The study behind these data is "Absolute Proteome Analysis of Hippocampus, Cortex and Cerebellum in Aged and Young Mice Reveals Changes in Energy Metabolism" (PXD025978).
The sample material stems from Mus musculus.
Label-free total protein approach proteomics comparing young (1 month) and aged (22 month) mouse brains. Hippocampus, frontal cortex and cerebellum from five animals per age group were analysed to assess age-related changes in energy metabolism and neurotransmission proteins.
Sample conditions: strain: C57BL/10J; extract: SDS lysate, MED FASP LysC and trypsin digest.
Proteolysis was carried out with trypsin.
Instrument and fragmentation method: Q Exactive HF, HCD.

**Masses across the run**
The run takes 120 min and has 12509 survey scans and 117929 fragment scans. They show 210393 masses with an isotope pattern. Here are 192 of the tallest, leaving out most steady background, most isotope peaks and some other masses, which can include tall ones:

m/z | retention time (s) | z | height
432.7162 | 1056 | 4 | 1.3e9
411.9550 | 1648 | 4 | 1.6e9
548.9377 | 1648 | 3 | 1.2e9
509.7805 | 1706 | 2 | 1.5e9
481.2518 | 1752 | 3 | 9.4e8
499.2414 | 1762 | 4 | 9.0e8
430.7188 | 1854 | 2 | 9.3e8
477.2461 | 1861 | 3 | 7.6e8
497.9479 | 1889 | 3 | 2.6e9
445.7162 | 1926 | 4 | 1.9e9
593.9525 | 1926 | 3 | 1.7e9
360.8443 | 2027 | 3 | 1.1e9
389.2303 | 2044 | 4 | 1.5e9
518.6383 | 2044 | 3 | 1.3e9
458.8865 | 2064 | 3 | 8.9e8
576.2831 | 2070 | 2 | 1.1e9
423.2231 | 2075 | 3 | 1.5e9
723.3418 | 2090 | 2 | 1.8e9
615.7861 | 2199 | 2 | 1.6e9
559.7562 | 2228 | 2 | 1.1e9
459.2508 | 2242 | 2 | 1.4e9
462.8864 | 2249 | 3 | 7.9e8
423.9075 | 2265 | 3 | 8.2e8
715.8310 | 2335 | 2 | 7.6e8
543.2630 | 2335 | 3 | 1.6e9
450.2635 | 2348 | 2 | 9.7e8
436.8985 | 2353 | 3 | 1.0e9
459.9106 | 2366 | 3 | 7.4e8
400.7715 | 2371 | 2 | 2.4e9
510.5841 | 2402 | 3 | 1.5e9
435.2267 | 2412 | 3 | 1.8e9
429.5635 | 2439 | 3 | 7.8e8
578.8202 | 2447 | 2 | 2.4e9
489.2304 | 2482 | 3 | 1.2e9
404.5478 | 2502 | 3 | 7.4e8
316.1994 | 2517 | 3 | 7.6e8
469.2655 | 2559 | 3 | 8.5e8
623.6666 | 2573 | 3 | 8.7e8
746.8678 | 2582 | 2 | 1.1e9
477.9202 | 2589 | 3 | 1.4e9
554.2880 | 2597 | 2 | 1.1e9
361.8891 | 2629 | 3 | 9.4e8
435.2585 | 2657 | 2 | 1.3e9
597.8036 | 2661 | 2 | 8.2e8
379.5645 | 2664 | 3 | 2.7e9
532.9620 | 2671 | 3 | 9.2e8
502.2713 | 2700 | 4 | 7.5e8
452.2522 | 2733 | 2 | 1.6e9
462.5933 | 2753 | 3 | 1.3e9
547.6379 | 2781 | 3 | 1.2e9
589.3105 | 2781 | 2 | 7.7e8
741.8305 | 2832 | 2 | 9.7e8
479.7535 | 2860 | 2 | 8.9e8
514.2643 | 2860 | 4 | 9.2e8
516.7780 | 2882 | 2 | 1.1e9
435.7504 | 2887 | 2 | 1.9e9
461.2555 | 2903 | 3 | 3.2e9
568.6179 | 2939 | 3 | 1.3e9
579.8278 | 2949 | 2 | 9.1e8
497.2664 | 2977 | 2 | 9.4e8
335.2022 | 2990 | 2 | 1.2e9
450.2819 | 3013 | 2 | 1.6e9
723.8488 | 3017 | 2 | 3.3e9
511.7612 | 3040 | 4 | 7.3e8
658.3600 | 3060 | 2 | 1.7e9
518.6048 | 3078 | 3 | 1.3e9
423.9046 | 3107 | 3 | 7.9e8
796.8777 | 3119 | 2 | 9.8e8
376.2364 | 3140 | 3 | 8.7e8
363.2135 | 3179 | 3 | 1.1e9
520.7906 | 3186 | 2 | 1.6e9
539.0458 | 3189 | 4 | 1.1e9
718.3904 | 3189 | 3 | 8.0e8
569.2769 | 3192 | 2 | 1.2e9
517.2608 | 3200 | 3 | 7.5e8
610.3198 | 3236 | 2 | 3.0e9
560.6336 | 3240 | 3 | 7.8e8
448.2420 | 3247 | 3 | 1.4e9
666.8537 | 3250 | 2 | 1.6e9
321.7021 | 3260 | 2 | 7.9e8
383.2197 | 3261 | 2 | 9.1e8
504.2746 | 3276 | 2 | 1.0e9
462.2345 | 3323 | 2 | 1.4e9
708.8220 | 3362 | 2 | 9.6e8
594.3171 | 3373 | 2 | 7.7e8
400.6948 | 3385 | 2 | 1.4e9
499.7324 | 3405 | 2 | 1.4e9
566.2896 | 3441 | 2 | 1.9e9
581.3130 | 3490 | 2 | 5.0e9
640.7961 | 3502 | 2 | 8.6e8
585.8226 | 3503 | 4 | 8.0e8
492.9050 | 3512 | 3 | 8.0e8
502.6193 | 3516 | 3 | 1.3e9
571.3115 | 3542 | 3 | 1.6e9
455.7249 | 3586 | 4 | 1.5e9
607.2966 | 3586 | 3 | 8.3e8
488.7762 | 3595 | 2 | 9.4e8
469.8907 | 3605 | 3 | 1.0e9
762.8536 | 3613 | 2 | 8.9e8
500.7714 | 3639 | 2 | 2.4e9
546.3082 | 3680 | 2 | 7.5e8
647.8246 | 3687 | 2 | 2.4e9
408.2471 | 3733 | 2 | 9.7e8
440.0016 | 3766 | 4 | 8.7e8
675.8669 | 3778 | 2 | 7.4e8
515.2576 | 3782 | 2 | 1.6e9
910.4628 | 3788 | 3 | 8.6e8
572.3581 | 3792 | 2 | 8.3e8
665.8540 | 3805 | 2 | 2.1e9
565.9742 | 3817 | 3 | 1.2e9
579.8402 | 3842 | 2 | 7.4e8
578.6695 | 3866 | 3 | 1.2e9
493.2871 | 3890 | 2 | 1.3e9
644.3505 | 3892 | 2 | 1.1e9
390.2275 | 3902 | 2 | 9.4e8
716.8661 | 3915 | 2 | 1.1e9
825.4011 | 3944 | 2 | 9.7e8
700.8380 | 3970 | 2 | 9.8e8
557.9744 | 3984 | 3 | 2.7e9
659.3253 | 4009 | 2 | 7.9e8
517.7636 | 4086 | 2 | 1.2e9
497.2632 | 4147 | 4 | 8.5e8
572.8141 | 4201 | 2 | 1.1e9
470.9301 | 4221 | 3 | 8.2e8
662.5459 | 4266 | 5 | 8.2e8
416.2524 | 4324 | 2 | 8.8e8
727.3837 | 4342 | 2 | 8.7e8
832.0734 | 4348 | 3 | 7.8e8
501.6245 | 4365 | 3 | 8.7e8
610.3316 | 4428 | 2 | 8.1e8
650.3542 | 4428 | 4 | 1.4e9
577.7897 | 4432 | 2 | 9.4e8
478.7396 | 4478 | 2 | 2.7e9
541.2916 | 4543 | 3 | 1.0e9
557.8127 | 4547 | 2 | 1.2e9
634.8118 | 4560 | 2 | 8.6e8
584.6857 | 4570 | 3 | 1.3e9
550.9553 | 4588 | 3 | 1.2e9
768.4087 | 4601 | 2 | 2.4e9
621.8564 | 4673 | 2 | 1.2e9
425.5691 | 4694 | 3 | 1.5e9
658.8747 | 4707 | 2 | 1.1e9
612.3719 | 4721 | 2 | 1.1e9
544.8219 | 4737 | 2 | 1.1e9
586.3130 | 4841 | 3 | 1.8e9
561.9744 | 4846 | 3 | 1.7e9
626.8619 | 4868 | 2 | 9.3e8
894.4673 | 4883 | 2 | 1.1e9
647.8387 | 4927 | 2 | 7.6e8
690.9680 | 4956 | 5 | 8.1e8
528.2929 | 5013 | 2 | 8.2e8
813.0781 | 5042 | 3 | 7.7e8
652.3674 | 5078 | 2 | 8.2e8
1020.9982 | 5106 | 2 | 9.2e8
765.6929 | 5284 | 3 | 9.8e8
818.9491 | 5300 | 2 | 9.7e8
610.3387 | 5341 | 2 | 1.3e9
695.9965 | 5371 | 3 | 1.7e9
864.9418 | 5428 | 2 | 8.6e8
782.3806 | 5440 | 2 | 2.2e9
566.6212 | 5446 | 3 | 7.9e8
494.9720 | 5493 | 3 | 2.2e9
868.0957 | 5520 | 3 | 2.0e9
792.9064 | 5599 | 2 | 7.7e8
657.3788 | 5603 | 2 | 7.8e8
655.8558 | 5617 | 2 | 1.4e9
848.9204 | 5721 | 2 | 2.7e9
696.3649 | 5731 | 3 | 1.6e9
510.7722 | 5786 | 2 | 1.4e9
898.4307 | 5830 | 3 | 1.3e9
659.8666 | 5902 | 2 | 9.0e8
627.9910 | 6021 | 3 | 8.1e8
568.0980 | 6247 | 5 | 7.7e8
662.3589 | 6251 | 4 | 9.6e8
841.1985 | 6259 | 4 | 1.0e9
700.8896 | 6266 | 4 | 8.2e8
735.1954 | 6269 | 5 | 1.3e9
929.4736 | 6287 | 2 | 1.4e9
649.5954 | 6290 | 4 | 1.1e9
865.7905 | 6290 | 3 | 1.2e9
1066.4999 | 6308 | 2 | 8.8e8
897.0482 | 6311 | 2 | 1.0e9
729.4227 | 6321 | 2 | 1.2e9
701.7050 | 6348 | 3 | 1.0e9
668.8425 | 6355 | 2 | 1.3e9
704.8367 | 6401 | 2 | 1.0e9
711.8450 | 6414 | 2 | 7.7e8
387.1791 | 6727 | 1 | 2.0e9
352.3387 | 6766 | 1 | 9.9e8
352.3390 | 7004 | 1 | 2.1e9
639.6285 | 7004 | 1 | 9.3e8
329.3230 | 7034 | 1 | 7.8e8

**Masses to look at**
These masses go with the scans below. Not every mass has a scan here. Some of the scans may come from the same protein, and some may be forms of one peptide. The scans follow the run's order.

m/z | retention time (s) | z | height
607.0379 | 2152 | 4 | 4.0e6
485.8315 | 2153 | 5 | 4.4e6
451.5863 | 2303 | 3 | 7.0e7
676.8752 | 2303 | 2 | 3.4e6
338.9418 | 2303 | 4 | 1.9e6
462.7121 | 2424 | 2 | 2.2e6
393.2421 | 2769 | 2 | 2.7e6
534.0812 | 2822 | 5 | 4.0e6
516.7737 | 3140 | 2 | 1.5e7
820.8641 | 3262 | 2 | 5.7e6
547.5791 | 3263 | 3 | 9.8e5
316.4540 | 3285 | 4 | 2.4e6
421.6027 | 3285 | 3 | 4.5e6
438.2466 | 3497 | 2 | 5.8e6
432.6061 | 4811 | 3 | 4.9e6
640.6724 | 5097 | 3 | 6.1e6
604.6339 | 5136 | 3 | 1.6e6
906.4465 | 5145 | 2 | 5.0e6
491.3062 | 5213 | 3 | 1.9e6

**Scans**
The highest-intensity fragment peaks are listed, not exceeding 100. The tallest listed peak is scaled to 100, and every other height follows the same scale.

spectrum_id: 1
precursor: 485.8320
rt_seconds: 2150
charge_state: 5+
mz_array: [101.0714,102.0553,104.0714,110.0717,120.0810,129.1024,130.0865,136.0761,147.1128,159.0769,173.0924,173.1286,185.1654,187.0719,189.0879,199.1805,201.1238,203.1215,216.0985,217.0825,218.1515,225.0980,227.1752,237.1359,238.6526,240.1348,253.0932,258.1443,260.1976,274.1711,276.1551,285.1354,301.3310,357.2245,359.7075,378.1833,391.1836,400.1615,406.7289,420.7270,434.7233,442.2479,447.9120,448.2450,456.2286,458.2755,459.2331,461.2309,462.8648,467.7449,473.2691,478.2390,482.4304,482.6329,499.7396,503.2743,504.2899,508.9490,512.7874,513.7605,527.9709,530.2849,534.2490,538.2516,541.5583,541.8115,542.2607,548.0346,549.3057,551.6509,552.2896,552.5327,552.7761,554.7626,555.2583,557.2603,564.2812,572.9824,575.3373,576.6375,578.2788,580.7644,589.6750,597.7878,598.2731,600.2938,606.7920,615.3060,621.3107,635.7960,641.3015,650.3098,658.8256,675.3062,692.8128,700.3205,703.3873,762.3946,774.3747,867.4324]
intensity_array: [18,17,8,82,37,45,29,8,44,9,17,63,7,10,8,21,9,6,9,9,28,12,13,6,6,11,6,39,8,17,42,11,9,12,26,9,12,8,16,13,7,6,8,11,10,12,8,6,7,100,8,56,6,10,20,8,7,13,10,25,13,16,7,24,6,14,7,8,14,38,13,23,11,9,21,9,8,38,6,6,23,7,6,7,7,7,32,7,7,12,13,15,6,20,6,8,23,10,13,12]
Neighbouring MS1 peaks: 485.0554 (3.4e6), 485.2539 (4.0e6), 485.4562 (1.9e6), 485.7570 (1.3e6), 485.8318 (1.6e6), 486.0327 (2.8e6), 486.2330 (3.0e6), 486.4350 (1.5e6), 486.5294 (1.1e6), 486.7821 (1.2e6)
Sequences that fit:
1. SIRFAAGHDAEGSQSHVHFDEK: secure
Labelled peaks:
101.0714 imm Q
102.0553 imm E
110.0717 imm H
120.0810 imm F
129.1024 y1-H2O
130.0865 y1-NH3
147.1128 y1
159.0769 int DA-CO
173.1286 a2
187.0719 int DA
201.1238 b2
216.0985 int SQ
225.0980 int SH
237.1359 int HV
253.0932 int HD
258.1443 y2-H2O
276.1551 y2
285.1354 int HF
357.2245 b3
391.1836 y3
400.1615 int HFD
420.7270 b8²⁺
456.2286 y7²⁺
478.2390 b9²⁺
482.4304 prec-NH3⁵⁺
482.6329 prec-NH3⁵⁺ 13C
499.7396 y8²⁺
504.2899 b4
513.7605 b10²⁺
538.2516 y4
554.7626 y9-H2O²⁺
555.2583 y9-NH3²⁺
575.3373 b5
578.2788 b11²⁺
597.7878 b12-H2O²⁺
598.2731 b12-NH3²⁺
606.7920 b12²⁺
635.7960 y11²⁺
641.3015 b13-H2O²⁺
650.3098 b13²⁺
675.3062 y5
700.3205 y12²⁺
703.3873 b7
774.3747 y6

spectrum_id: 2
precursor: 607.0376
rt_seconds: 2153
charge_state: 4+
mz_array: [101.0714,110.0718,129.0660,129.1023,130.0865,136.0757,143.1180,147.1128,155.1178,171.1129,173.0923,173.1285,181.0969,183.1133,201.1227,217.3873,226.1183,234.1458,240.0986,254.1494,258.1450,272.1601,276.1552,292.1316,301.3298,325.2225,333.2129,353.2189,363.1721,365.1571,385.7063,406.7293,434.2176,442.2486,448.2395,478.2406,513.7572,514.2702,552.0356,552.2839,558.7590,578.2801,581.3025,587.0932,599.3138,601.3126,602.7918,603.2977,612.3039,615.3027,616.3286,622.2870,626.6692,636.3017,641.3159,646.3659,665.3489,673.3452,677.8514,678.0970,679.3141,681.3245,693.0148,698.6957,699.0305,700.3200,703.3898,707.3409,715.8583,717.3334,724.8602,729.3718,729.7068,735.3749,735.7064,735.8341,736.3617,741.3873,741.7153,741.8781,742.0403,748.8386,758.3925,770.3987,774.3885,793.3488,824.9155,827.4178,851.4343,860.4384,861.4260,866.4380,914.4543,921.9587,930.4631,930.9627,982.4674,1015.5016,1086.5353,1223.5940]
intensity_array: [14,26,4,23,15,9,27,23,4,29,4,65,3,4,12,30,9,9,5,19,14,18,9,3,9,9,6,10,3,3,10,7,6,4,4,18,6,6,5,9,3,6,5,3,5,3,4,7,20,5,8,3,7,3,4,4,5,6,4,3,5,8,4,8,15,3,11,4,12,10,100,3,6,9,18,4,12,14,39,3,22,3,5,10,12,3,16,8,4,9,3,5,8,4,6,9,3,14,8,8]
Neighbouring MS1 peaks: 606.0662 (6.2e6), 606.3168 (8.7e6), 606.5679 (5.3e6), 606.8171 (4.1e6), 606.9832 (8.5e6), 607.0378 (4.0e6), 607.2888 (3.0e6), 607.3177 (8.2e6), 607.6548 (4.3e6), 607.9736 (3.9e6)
The same neutral mass as scan 1, at another charge and at about the same time. The peaks in common include that scan's b2, b7, b9²⁺, b10²⁺, b11²⁺, y1, y2 and y12²⁺.
Sequences that fit:
1. SIRFAAGHDAEGSQSHVHFDEK: probable
Labelled peaks:
101.0714 imm Q
110.0718 imm H
129.1023 y1-H2O
130.0865 y1-NH3
147.1128 y1
173.1285 a2
183.1133 b2-H2O
201.1227 b2
258.1450 y2-H2O
276.1552 y2
478.2406 b9²⁺
513.7572 b10²⁺
578.2801 b11²⁺
646.3659 b6
700.3200 y12²⁺
703.3898 b7
717.3334 b20³⁺
735.8341 y13²⁺
748.8386 b15-H2O²⁺
793.3488 y14²⁺
Probably co-isolated: VATVPQHATSGPGPADVSK (3+, m/z 606.98): b2 171.1129, y2 234.1458, b3 272.1601, y3 333.2129, y4 448.2395, y6 616.3286, y10 914.4543, y11 1015.5016, y12 1086.5353, y13 1223.5940

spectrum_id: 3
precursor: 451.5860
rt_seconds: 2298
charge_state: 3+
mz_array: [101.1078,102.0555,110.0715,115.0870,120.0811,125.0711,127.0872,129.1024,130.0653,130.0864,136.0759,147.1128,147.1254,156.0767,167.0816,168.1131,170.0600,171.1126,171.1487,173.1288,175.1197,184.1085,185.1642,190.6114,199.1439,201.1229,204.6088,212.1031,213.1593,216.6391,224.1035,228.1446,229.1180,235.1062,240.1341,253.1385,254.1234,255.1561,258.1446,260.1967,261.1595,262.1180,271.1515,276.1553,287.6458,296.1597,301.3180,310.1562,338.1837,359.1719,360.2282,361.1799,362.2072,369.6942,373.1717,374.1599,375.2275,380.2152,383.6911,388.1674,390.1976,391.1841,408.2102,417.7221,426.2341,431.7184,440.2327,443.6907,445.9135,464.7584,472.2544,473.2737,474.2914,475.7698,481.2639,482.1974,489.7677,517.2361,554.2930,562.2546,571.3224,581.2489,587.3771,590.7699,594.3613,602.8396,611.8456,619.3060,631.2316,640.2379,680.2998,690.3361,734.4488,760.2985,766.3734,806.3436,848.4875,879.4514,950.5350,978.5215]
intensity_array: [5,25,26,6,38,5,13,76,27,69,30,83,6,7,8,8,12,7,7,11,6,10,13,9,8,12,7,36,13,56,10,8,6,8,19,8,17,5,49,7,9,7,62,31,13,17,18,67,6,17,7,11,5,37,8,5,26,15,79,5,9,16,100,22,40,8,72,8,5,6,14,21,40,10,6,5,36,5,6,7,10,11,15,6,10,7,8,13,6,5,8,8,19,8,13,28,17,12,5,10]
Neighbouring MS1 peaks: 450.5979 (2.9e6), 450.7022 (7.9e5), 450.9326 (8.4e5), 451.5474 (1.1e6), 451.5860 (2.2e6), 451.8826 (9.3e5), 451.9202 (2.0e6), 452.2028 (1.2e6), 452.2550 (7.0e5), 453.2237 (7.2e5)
Sequences that fit:
1. NRHPNFLVVEK: secure
Labelled peaks:
101.1078 imm K
102.0555 imm E
110.0715 imm H
120.0811 imm F
129.1024 y1-H2O
130.0864 y1-NH3
147.1128 y1
171.1487 int VV-CO
184.1085 int PN-CO
185.1642 int LV-CO
199.1439 int VV
201.1229 int VE-CO
204.6088 b3²⁺
212.1031 int PN
213.1593 int LV
229.1180 int VE
253.1385 b4²⁺
254.1234 b2-NH3
258.1446 y2-H2O
261.1595 int FL
262.1180 int NF
271.1515 b2
276.1553 y2
310.1562 b5²⁺
359.1719 int PNF
360.2282 int FLV
375.2275 y3
380.2152 a3
383.6911 b6²⁺
390.1976 b3-H2O
391.1841 b3-NH3
408.2102 b3
431.7184 b7-NH3²⁺
440.2327 b7²⁺
445.9135 prec-NH3³⁺
464.7584 y8-NH3²⁺
472.2544 int PNFL
473.2737 y8²⁺
474.2914 y4
489.7677 b8²⁺
571.3224 int PNFLV
587.3771 y5
619.3060 b5
734.4488 y6
766.3734 b6
848.4875 y7
879.4514 b7
950.5350 a8
978.5215 b8

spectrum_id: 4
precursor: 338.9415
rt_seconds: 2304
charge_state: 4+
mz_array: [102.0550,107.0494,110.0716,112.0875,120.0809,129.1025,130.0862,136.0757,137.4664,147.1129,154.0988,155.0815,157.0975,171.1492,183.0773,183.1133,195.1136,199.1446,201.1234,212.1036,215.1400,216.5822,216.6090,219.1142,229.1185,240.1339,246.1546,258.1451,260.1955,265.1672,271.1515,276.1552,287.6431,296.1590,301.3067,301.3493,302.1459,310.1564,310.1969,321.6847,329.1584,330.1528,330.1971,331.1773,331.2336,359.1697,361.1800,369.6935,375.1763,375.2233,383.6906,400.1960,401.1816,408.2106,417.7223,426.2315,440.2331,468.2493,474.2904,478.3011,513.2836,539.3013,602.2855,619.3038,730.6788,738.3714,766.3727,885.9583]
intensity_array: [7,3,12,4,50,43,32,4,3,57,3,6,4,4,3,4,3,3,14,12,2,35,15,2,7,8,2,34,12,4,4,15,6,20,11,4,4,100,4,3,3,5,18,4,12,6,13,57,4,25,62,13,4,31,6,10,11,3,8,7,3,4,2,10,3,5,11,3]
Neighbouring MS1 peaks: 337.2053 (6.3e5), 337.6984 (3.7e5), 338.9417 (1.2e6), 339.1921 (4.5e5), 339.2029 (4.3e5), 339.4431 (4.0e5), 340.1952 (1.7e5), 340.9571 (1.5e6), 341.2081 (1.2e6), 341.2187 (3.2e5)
Same neutral mass as scan 3, in a different charge state and at about the same time. Shared peaks include scan 3's b5²⁺, b6, b6²⁺, b7²⁺, y1, y2, y3 and y4.
Sequences that fit:
1. NRHPNFLVVEK: secure
Labelled peaks:
102.0550 imm E
110.0716 imm H
112.0875 imm R-NH3
120.0809 imm F
129.1025 y1-H2O
130.0862 y1-NH3
147.1129 y1
171.1492 int VV-CO
199.1446 int VV
201.1234 int VE-CO
212.1036 int PN
229.1185 int VE
258.1451 y2-H2O
271.1515 b2
276.1552 y2
310.1564 b5²⁺
359.1697 int PNF
375.1763 b6-NH3²⁺
375.2233 y3
383.6906 b6²⁺
408.2106 b3
440.2331 b7²⁺
474.2904 y4
539.3013 b9²⁺
619.3038 b5
766.3727 b6

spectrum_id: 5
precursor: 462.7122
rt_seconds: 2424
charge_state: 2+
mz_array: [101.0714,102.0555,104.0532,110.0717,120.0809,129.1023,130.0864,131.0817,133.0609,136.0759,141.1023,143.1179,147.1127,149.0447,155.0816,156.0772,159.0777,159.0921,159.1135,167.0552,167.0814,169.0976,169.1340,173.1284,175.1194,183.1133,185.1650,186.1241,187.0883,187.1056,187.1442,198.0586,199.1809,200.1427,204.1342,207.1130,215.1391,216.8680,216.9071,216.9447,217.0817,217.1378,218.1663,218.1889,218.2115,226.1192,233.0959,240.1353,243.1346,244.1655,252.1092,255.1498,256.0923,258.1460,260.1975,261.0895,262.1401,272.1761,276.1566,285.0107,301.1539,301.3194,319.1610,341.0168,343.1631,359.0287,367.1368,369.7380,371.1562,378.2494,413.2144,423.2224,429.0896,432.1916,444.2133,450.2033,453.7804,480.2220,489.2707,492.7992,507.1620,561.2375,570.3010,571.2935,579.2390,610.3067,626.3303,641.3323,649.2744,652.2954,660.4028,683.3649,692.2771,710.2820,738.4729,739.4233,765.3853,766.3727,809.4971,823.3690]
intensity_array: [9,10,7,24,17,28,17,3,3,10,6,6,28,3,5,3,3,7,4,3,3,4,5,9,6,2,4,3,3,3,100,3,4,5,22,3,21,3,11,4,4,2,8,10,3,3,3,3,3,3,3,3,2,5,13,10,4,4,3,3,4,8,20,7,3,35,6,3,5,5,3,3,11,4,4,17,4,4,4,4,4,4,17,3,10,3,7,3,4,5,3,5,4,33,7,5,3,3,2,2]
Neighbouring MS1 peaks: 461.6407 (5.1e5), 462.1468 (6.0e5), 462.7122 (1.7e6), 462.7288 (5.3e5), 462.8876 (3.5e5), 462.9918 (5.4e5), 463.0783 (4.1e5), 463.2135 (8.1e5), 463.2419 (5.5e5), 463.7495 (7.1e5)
Sequences that fit:
1. TLMEMN(deam)GK: secure
Labelled peaks:
102.0555 imm E
104.0532 imm M
129.1023 y1-H2O
130.0864 y1-NH3
147.1127 y1
186.1241 y2-H2O
187.1056 y2-NH3
187.1442 a2
204.1342 y2
215.1391 b2
319.1610 y3
432.1916 y4-H2O
450.2033 y4
561.2375 y5-H2O
579.2390 y5
692.2771 y6-H2O
710.2820 y6
823.3690 y7

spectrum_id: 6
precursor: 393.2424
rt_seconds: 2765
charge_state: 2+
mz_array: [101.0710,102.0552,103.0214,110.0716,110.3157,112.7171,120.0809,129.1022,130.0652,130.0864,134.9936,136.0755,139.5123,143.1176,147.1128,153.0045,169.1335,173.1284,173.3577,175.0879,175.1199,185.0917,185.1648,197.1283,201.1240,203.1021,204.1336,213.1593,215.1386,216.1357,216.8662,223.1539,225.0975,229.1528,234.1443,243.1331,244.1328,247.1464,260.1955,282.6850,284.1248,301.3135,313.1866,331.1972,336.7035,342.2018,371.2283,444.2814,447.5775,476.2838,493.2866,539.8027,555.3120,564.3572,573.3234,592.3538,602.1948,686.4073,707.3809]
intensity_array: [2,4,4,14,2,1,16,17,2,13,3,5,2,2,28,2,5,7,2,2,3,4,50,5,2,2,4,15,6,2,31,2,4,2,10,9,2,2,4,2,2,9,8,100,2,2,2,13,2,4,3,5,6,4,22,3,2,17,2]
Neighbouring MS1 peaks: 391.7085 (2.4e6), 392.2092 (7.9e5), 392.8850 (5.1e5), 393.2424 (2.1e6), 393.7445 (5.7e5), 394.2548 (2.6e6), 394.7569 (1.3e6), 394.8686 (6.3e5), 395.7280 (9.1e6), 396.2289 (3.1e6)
Sequences that fit:
1. VLEIPSK: secure
Labelled peaks:
102.0552 imm E
129.1022 y1-H2O
130.0864 y1-NH3
147.1128 y1
185.0917 int PS
185.1648 a2
213.1593 b2
215.1386 int LE-CO
216.1357 y2-H2O
234.1443 y2
243.1331 int LE
313.1866 y3-H2O
331.1972 y3
342.2018 b3
444.2814 y4
555.3120 y5-H2O
573.3234 y5
686.4073 y6

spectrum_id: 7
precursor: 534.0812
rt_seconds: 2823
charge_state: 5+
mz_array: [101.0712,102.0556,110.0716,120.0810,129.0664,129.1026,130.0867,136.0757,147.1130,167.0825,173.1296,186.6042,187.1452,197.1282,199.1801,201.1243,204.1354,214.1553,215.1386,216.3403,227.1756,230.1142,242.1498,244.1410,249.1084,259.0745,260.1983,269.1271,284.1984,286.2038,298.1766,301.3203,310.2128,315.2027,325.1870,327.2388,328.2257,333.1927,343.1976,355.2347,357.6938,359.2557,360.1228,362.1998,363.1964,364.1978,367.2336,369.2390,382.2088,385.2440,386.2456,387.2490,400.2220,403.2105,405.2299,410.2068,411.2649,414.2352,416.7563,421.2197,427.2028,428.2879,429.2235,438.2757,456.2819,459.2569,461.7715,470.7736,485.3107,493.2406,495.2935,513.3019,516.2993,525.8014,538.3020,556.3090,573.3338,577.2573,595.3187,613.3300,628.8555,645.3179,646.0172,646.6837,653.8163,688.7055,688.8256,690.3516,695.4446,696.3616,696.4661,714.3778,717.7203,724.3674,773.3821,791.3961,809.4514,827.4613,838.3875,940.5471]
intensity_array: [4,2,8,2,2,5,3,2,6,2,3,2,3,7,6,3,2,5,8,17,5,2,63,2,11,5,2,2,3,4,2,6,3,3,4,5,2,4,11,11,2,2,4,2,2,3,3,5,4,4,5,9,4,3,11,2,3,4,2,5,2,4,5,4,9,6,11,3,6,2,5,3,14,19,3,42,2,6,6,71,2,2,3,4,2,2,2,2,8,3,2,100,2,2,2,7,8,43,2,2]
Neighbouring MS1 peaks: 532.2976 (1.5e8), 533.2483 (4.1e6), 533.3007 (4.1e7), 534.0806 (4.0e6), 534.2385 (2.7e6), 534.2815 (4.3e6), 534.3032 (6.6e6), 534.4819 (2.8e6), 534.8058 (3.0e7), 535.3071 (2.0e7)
Sequences that fit:
1. RSQGSSQFRSQGSQAELHPLPQLK: probable
Labelled peaks:
101.0712 imm Q
102.0556 imm E
110.0716 imm H
120.0810 imm F
129.1026 y1-H2O
130.0867 y1-NH3
147.1130 y1
186.6042 b3²⁺
244.1410 b2
260.1983 y2
416.7563 y7²⁺
429.2235 b4
485.3107 y4
573.3338 y10²⁺
628.8555 y11-NH3²⁺
646.0172 y17³⁺
653.8163 b12²⁺
688.7055 y18³⁺
688.8256 b13-NH3²⁺
695.4446 y6
717.7203 y19³⁺
Probably co-isolated: GAILTGPPGTGK (2+, m/z 534.81): b2 129.0664, y2 204.1354, b3 242.1498, b4 355.2347, b5 456.2819, y5 459.2569, b6 513.3019, y6 556.3090, y7 613.3300, y8 714.3778, y9 827.4613, y10 940.5471

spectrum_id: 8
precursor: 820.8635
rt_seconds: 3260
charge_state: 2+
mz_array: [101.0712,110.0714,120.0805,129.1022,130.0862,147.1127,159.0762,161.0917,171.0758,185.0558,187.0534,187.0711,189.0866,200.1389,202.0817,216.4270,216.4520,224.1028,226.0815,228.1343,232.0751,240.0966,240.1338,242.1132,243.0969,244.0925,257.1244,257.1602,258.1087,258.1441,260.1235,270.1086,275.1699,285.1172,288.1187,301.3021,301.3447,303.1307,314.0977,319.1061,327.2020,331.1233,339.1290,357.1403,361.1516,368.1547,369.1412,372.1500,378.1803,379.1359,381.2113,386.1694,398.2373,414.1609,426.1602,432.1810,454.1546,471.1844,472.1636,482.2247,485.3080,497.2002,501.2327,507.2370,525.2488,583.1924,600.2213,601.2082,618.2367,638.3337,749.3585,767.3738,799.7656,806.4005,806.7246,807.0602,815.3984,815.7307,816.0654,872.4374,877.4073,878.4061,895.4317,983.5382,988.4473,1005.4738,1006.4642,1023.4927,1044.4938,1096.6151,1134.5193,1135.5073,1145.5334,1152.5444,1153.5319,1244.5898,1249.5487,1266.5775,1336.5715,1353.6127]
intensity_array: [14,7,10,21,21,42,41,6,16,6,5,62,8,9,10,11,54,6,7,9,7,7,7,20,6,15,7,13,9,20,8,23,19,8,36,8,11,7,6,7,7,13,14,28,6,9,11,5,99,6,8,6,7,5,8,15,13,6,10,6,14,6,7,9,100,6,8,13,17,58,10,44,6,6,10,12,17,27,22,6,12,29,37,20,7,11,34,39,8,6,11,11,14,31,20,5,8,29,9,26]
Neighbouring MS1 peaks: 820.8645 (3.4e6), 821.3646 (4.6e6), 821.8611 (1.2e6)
Sequences that fit:
1. DATSNEQQELFCQK: secure
Labelled peaks:
101.0712 imm Q
120.0805 imm F
129.1022 y1-H2O
130.0862 y1-NH3
147.1127 y1
159.0762 a2
161.0917 int TS-CO
171.0758 int TS-H2O
187.0711 b2
189.0866 int TS
202.0817 int SN
226.0815 int NE-H2O
232.0751 int CQ
240.0966 int EQ-H2O
244.0925 int NE
257.1244 int QQ
257.1602 y2-H2O
258.1087 int EQ
258.1441 y2-NH3
260.1235 a3
270.1086 b3-H2O
275.1699 y2
285.1172 int TSN-H2O
288.1187 b3
303.1307 int TSN
331.1233 int SNE
357.1403 b4-H2O
361.1516 y3-NH3
368.1547 int EQQ-H2O
372.1500 int NEQ
378.1803 y3
386.1694 int EQQ
471.1844 b5-H2O
472.1636 b5-NH3
507.2370 y4-H2O
525.2488 y4
600.2213 b6-H2O
601.2082 b6-NH3
618.2367 b6
638.3337 y5
749.3585 y6-H2O
767.3738 y6
878.4061 y7-NH3
895.4317 y7
1005.4738 y8-H2O
1006.4642 y8-NH3
1023.4927 y8
1134.5193 y9-H2O
1135.5073 y9-NH3
1152.5444 y9
1249.5487 y10-NH3
1266.5775 y10
1336.5715 y11-NH3
1353.6127 y11
Probably co-isolated: QVVAVTGDGTNDGPALK (2+, m/z 821.42): b2 228.1343, b3 327.2020, b4 398.2373, y5 485.3080, y11 1044.4938

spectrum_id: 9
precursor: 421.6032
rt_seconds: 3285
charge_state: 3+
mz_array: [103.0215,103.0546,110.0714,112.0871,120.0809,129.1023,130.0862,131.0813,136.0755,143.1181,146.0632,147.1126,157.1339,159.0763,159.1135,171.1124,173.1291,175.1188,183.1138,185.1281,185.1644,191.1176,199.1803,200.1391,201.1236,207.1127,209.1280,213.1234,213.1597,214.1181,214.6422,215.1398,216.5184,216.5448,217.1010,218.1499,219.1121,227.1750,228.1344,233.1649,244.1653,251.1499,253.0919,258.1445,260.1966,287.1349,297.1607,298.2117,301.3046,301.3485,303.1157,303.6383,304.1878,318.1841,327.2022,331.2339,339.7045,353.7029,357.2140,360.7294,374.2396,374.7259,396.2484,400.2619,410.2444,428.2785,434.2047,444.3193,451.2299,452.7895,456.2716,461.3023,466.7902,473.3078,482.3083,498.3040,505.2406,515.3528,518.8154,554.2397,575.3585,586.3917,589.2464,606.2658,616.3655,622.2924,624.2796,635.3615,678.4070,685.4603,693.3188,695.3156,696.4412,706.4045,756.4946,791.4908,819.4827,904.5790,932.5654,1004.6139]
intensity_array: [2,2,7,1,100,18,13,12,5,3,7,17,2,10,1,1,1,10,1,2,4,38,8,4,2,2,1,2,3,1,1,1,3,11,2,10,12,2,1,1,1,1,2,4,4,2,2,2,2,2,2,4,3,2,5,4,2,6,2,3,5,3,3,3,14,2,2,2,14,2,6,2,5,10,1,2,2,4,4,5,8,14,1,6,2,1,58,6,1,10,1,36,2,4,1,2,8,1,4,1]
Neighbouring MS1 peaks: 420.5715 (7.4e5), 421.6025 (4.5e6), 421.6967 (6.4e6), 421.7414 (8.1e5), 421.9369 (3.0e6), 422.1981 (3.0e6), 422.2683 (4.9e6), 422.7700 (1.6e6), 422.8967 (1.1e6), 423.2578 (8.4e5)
Sequences that fit:
1. ILDRHLAILAK: secure
Labelled peaks:
110.0714 imm H
112.0871 imm R-NH3
129.1023 y1-H2O
130.0862 y1-NH3
147.1126 y1
199.1803 a2
200.1391 y2-H2O
201.1236 y2-NH3
218.1499 y2
227.1750 b2
298.2117 int LAI
318.1841 b5²⁺
331.2339 y3
374.7259 b6²⁺
410.2444 b7²⁺
444.3193 y4
452.7895 y8-NH3²⁺
461.3023 y8²⁺
466.7902 b8²⁺
498.3040 b4
515.3528 y5
518.8154 y9²⁺
575.3585 y10²⁺
635.3615 b5
791.4908 a7
819.4827 b7
904.5790 y8-NH3
932.5654 b8

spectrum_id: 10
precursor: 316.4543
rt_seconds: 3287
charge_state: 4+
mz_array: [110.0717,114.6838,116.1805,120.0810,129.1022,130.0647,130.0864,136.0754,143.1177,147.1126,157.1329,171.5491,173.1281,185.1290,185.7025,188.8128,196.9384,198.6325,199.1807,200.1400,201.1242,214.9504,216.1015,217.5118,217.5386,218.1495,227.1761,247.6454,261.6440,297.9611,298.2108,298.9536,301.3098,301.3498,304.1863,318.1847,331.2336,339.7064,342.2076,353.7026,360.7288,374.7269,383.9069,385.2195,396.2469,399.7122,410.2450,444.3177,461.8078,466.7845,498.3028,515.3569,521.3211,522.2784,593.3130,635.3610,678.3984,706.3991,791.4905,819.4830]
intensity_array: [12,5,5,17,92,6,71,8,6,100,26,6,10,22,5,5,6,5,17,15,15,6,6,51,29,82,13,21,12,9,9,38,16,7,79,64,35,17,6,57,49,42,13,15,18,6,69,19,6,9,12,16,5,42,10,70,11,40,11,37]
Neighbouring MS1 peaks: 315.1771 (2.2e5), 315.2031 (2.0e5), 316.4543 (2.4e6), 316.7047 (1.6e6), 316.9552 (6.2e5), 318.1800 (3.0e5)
The same neutral mass as scan 9, in a different charge state and at about the same time. The peaks in common include scan 9's b7, b7²⁺, b8²⁺, y1, y2, y3, y4 and y5.
Sequences that fit:
1. ILDRHLAILAK: secure
Labelled peaks:
110.0717 imm H
129.1022 y1-H2O
130.0864 y1-NH3
147.1126 y1
157.1329 int LA-CO
185.1290 int LA
199.1807 a2
200.1400 y2-H2O
201.1242 y2-NH3
218.1495 y2
227.1761 b2
298.2108 int LAI
318.1847 b5²⁺
331.2336 y3
374.7269 b6²⁺
383.9069 y10³⁺
385.2195 int LDR
410.2450 b7²⁺
444.3177 y4
466.7845 b8²⁺
498.3028 b4
515.3569 y5
522.2784 int LDRH
635.3610 b5
791.4905 a7
819.4830 b7

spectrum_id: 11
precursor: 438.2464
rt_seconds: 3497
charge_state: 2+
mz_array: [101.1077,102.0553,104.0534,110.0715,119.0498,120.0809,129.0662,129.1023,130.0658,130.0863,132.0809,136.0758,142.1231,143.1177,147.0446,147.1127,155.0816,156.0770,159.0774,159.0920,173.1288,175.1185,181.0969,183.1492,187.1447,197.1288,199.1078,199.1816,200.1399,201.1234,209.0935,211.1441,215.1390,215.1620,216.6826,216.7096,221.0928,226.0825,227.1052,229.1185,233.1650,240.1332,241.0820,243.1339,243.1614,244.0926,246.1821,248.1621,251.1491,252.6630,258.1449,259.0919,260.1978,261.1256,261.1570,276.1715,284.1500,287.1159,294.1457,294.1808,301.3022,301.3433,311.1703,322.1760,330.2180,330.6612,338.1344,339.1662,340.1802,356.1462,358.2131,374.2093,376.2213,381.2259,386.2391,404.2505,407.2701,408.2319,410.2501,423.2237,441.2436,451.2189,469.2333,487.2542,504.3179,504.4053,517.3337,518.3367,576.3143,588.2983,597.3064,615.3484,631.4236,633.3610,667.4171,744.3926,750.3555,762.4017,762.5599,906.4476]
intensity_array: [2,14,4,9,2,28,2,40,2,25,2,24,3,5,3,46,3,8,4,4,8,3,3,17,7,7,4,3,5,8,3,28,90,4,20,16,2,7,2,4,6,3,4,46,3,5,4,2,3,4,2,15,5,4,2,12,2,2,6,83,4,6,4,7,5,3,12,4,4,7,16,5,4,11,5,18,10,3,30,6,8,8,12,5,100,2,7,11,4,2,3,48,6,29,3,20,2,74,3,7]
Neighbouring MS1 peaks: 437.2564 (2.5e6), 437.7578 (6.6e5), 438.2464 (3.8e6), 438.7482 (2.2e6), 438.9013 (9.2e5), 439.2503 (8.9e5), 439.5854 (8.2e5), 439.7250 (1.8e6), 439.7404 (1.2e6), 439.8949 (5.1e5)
Sequences that fit:
1. IEEPLFK: secure
Labelled peaks:
101.1077 imm K
102.0553 imm E
120.0809 imm F
129.1023 y1-H2O
130.0863 y1-NH3
147.1127 y1
183.1492 int PL-CO
211.1441 int PL
215.1390 a2
241.0820 int EE-H2O
243.1339 b2
252.6630 y4²⁺
259.0919 int EE
276.1715 y2-H2O
294.1808 y2
338.1344 int EEP-H2O
356.1462 int EEP
358.2131 int PLF
451.2189 b4-H2O
469.2333 b4
487.2542 int EPLF
504.3179 y4
615.3484 y5-H2O
633.3610 y5
744.3926 y6-H2O
762.4017 y6

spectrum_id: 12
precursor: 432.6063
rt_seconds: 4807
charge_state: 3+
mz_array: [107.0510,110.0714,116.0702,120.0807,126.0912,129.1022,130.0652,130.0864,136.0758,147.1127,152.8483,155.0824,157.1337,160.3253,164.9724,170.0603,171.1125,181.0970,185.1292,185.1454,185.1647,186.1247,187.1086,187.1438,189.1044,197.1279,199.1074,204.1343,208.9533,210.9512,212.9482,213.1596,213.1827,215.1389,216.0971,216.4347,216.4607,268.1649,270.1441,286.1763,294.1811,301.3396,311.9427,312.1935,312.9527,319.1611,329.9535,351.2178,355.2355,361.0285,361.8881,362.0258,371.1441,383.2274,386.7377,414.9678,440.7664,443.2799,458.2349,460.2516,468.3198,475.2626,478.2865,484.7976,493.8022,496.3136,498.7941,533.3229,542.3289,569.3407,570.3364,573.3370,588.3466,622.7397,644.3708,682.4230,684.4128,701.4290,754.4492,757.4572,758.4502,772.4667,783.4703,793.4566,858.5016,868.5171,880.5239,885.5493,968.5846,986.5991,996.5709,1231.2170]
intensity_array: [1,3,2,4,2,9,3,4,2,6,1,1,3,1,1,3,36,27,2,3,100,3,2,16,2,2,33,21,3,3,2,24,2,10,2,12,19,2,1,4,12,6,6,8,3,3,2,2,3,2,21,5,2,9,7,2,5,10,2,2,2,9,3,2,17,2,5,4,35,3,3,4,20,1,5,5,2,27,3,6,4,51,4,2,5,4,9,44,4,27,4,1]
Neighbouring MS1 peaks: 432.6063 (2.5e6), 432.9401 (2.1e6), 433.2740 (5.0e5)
Sequences that fit:
1. VIPTLALLRDGK: secure
Labelled peaks:
129.1022 y1-H2O
130.0864 y1-NH3
147.1127 y1
157.1337 int LA-CO
171.1125 int PT-CO
181.0970 int PT-H2O
185.1292 int LA
185.1647 a2
186.1247 y2-H2O
187.1086 y2-NH3
187.1438 int TL-CO
197.1279 int TL-H2O
199.1074 int PT
204.1343 y2
213.1596 b2
215.1389 int TL
268.1649 int TLA-H2O
286.1763 int TLA
294.1811 int IPT-H2O
312.1935 int IPT
319.1611 y3
351.2178 y6²⁺
361.8881 y10³⁺
383.2274 int PTLA
386.7377 y7²⁺
443.2799 y8²⁺
458.2349 y4-NH3
475.2626 y4
484.7976 y9-H2O²⁺
493.8022 y9²⁺
496.3136 int PTLAL
533.3229 y10-H2O²⁺
542.3289 y10²⁺
570.3364 y5-H2O
588.3466 y5
701.4290 y6
754.4492 y7-H2O
772.4667 y7
868.5171 y8-NH3
885.5493 y8
968.5846 y9-H2O
986.5991 y9

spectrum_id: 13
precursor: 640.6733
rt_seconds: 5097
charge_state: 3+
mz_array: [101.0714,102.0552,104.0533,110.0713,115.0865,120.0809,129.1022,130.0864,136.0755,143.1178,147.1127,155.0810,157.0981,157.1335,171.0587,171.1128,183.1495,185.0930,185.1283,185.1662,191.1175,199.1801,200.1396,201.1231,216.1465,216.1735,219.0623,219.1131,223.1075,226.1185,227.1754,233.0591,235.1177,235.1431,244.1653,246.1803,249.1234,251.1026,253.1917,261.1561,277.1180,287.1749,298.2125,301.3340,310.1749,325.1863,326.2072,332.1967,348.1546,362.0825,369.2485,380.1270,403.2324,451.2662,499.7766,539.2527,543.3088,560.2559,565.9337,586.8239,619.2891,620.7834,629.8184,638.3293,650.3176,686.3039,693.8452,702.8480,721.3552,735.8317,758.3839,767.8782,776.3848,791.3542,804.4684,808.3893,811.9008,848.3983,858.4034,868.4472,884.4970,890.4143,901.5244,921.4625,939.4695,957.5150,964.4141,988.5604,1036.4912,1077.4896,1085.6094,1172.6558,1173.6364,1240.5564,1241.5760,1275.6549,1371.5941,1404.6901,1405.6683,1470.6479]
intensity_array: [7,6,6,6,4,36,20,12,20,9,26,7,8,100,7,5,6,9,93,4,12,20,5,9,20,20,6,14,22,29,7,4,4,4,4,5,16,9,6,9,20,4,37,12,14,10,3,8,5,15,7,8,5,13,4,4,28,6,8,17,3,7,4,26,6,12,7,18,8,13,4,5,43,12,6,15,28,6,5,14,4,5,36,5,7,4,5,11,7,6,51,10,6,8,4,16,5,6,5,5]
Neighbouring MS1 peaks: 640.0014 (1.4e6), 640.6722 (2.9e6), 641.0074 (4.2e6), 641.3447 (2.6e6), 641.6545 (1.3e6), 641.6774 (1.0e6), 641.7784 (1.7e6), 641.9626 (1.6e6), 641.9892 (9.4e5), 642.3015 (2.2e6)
Sequences that fit:
1. AILAFECSPSPPRLQYK: secure
Labelled peaks:
101.0714 imm Q
102.0552 imm E
120.0809 imm F
129.1022 y1-H2O
130.0864 y1-NH3
136.0755 imm Y
147.1127 y1
157.0981 int SP-CO
157.1335 a2
185.0930 int SP
185.1283 b2
191.1175 int AF-CO
199.1801 int IL-CO
219.1131 int AF
227.1754 int IL
233.0591 int EC
249.1234 int FE-CO
277.1180 int FE
298.2125 b3
310.1749 y2
332.1967 int LAF
348.1546 int AFE
369.2485 b4
380.1270 int FEC
451.2662 y7²⁺
543.3088 y9²⁺
586.8239 y10²⁺
629.8184 y11-NH3²⁺
638.3293 y11²⁺
693.8452 y12-H2O²⁺
702.8480 y12²⁺
767.8782 y13-NH3²⁺
776.3848 y13²⁺
804.4684 y6
811.9008 y14²⁺
868.4472 y15²⁺
884.4970 y7-NH3
901.5244 y7
988.5604 y8
1085.6094 y9
1275.6549 y11
1404.6901 y12

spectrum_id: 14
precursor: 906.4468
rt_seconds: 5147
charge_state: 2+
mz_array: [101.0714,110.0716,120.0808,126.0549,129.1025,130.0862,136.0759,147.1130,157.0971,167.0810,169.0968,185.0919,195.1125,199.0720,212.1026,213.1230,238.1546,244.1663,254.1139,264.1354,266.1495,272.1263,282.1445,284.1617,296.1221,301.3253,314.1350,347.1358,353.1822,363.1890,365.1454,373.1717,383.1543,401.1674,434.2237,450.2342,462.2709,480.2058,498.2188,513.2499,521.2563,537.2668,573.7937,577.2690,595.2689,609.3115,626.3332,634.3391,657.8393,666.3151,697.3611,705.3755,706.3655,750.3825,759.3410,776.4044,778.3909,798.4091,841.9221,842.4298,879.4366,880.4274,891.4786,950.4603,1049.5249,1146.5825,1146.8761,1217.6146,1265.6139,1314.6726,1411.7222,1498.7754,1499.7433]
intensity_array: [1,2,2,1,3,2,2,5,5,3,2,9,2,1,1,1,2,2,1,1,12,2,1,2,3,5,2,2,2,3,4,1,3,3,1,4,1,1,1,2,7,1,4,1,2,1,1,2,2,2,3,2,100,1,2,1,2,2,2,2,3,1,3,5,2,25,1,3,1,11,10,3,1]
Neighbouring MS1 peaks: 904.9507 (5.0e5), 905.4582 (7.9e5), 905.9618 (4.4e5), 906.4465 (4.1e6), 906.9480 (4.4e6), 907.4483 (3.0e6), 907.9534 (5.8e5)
Sequences that fit:
1. (ac)-SSPSPPAPVACAAISASEK: secure
Labelled peaks:
129.1025 y1-H2O
130.0862 y1-NH3
147.1130 y1
157.0971 int SP-CO
167.0810 int SP-H2O
169.0968 int PA
185.0919 int SP
195.1125 int PP
199.0720 b2-H2O
254.1139 int SPS-H2O
264.1354 int PSP-H2O
266.1495 int PPA
272.1263 int SPS
282.1445 int PSP
296.1221 b3-H2O
314.1350 b3
353.1822 int SPPA
363.1890 y3
373.1717 a4
383.1543 b4-H2O
401.1674 b4
434.2237 y4
450.2342 int PSPPA
462.2709 int PPAPV
480.2058 b5-H2O
498.2188 b5
513.2499 int PVACAA
521.2563 y5
573.7937 y12²⁺
577.2690 b6-H2O
595.2689 b6
609.3115 y13²⁺
634.3391 y6
657.8393 y14²⁺
666.3151 b7
697.3611 y15-H2O²⁺
705.3755 y7
706.3655 y15²⁺
776.4044 y8
798.4091 y17²⁺
841.9221 y18²⁺
842.4298 y18²⁺ 13C
950.4603 y10
1049.5249 y11
1146.5825 y12
1217.6146 y13
1314.6726 y14
1411.7222 y15

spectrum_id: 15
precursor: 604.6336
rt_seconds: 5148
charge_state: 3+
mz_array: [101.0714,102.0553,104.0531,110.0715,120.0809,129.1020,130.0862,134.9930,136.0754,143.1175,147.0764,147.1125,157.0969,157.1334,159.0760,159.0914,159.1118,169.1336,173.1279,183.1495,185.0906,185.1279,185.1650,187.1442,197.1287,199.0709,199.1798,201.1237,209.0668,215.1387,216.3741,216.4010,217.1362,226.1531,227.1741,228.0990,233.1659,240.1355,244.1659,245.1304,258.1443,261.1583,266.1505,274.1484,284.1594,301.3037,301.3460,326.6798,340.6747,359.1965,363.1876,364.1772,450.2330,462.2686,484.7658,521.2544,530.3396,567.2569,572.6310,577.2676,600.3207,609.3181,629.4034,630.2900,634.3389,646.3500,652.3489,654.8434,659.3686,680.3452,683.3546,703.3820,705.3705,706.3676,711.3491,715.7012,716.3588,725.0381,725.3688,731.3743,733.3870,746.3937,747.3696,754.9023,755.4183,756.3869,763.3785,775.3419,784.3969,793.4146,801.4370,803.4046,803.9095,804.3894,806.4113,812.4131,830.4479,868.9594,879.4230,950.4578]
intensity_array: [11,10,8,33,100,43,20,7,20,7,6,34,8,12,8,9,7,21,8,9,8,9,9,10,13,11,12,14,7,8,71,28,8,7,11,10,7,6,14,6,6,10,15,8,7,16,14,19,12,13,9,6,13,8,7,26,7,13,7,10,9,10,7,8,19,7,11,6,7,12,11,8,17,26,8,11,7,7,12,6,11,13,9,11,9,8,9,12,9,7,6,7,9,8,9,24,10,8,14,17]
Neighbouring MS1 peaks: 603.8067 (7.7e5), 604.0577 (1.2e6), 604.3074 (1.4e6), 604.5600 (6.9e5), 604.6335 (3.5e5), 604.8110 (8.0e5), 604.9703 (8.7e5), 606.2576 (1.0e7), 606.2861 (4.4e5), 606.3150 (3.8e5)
Same neutral mass as scan 14, at another charge and at about the same time. Shared peaks include scan 14's y1, y3, y5, y6, y7, y10, y13²⁺ and y15²⁺.
Sequences that fit:
1. (ac)-SSPSPPAPVACAAISASEK: secure
Labelled peaks:
102.0553 a1
129.1020 y1-H2O
130.0862 y1-NH3
147.1125 y1
199.0709 b2-H2O
258.1443 y2-H2O
363.1876 y3
521.2544 y5
577.2676 b6-H2O
609.3181 y13²⁺
634.3389 y6
705.3705 y7
706.3676 y15²⁺
879.4230 y9
950.4578 y10

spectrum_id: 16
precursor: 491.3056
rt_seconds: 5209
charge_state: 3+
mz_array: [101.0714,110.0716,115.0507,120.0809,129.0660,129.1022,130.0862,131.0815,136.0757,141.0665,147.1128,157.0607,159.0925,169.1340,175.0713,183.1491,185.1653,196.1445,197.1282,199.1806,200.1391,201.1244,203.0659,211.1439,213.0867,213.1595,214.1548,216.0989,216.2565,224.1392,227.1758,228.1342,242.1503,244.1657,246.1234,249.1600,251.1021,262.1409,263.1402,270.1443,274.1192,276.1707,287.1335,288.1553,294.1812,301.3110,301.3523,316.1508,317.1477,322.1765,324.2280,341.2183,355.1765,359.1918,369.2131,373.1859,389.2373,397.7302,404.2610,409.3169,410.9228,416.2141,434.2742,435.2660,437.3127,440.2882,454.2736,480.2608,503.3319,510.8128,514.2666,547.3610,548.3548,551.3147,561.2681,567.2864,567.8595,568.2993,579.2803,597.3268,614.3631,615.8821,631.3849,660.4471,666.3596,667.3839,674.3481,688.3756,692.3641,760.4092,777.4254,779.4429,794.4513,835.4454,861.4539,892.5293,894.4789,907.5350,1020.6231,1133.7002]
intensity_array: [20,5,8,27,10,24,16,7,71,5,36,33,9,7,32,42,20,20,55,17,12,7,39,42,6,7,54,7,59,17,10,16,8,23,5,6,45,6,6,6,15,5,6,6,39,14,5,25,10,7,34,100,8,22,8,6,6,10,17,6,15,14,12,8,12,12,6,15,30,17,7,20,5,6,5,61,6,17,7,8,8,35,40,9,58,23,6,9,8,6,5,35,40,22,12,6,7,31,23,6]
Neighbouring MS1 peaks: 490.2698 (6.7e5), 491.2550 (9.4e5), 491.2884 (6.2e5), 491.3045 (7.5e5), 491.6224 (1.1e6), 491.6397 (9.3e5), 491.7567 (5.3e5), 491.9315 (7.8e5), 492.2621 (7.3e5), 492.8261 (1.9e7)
Sequences that fit:
1. QLPLLLYQVTRK: secure
Labelled peaks:
101.0714 a1
129.1022 y1-H2O
130.0862 y1-NH3
136.0757 imm Y
147.1128 y1
214.1548 a2
224.1392 b2-H2O
242.1503 b2
322.1765 b3-NH3
324.2280 int LPL
397.7302 y6²⁺
404.2610 y3
410.9228 y10³⁺
434.2742 b4-H2O
437.3127 int LPLL
454.2736 y7²⁺
503.3319 y4
510.8128 y8²⁺
547.3610 b5-H2O
614.3631 y5-NH3
615.8821 y10²⁺
631.3849 y5
660.4471 b6-H2O
777.4254 y6-NH3
794.4513 y6
907.5350 y7
1020.6231 y8
1133.7002 y9
Probably co-isolated: TSQVYLIVQVPPK (3+, m/z 491.29): y2 244.1657, b3 317.1477, y3 341.2183, b4 416.2141, y4 440.2882, b5 579.2803, b6 692.3641

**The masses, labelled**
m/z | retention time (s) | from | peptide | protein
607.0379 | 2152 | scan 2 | SIRFAAGHDAEGSQSHVHFDEK | Adissp
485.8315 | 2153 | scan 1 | SIRFAAGHDAEGSQSHVHFDEK | Adissp
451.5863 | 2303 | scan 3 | NRHPNFLVVEK | Atp6v1f
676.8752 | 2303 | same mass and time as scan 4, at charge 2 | NRHPNFLVVEK | Atp6v1f
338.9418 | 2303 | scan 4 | NRHPNFLVVEK | Atp6v1f
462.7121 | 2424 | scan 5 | TLMEMN(deam)GK | Ppp2r5a
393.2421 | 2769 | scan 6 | VLEIPSK | Atp6v1f
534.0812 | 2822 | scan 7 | RSQGSSQFRSQGSQAELHPLPQLK | Ppp2r5a
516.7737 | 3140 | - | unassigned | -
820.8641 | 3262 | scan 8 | DATSNEQQELFCQK | Ppp2r5a
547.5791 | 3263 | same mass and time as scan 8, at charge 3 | DATSNEQQELFCQK | Ppp2r5a
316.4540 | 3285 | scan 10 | ILDRHLAILAK | Txndc9
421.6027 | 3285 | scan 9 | ILDRHLAILAK | Txndc9
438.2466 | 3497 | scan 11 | IEEPLFK | Ppp2r5a
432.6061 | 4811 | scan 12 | VIPTLALLRDGK | Txndc9
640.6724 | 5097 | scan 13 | AILAFECSPSPPRLQYK | Xkr4
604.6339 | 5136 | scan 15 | (ac)-SSPSPPAPVACAAISASEK | Ppp2r5a
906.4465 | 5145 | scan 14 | (ac)-SSPSPPAPVACAAISASEK | Ppp2r5a
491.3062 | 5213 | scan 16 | QLPLLLYQVTRK | Pars2

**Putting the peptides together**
- Scans 3, 4 and 6: 2 peptides of V-type proton ATPase subunit F (Atp6v1f, Q9D1K2). These scans cover residues 31-41 and 88-94 of its 119 residues.
- Scans 5, 7, 8, 11, 14 and 15: 5 peptides of Serine/threonine-protein phosphatase 2A 56 kDa regulatory subunit alpha isoform (Ppp2r5a, Q6PD03). These scans cover residues 2-20, 37-74, 348-354 and 421-428 of its 486 residues.
- Scans 9, 10 and 12: 2 peptides of Thioredoxin domain-containing protein 9 (Txndc9, Q9CQ79). These scans cover residues 106-116 and 142-153 of its 226 residues.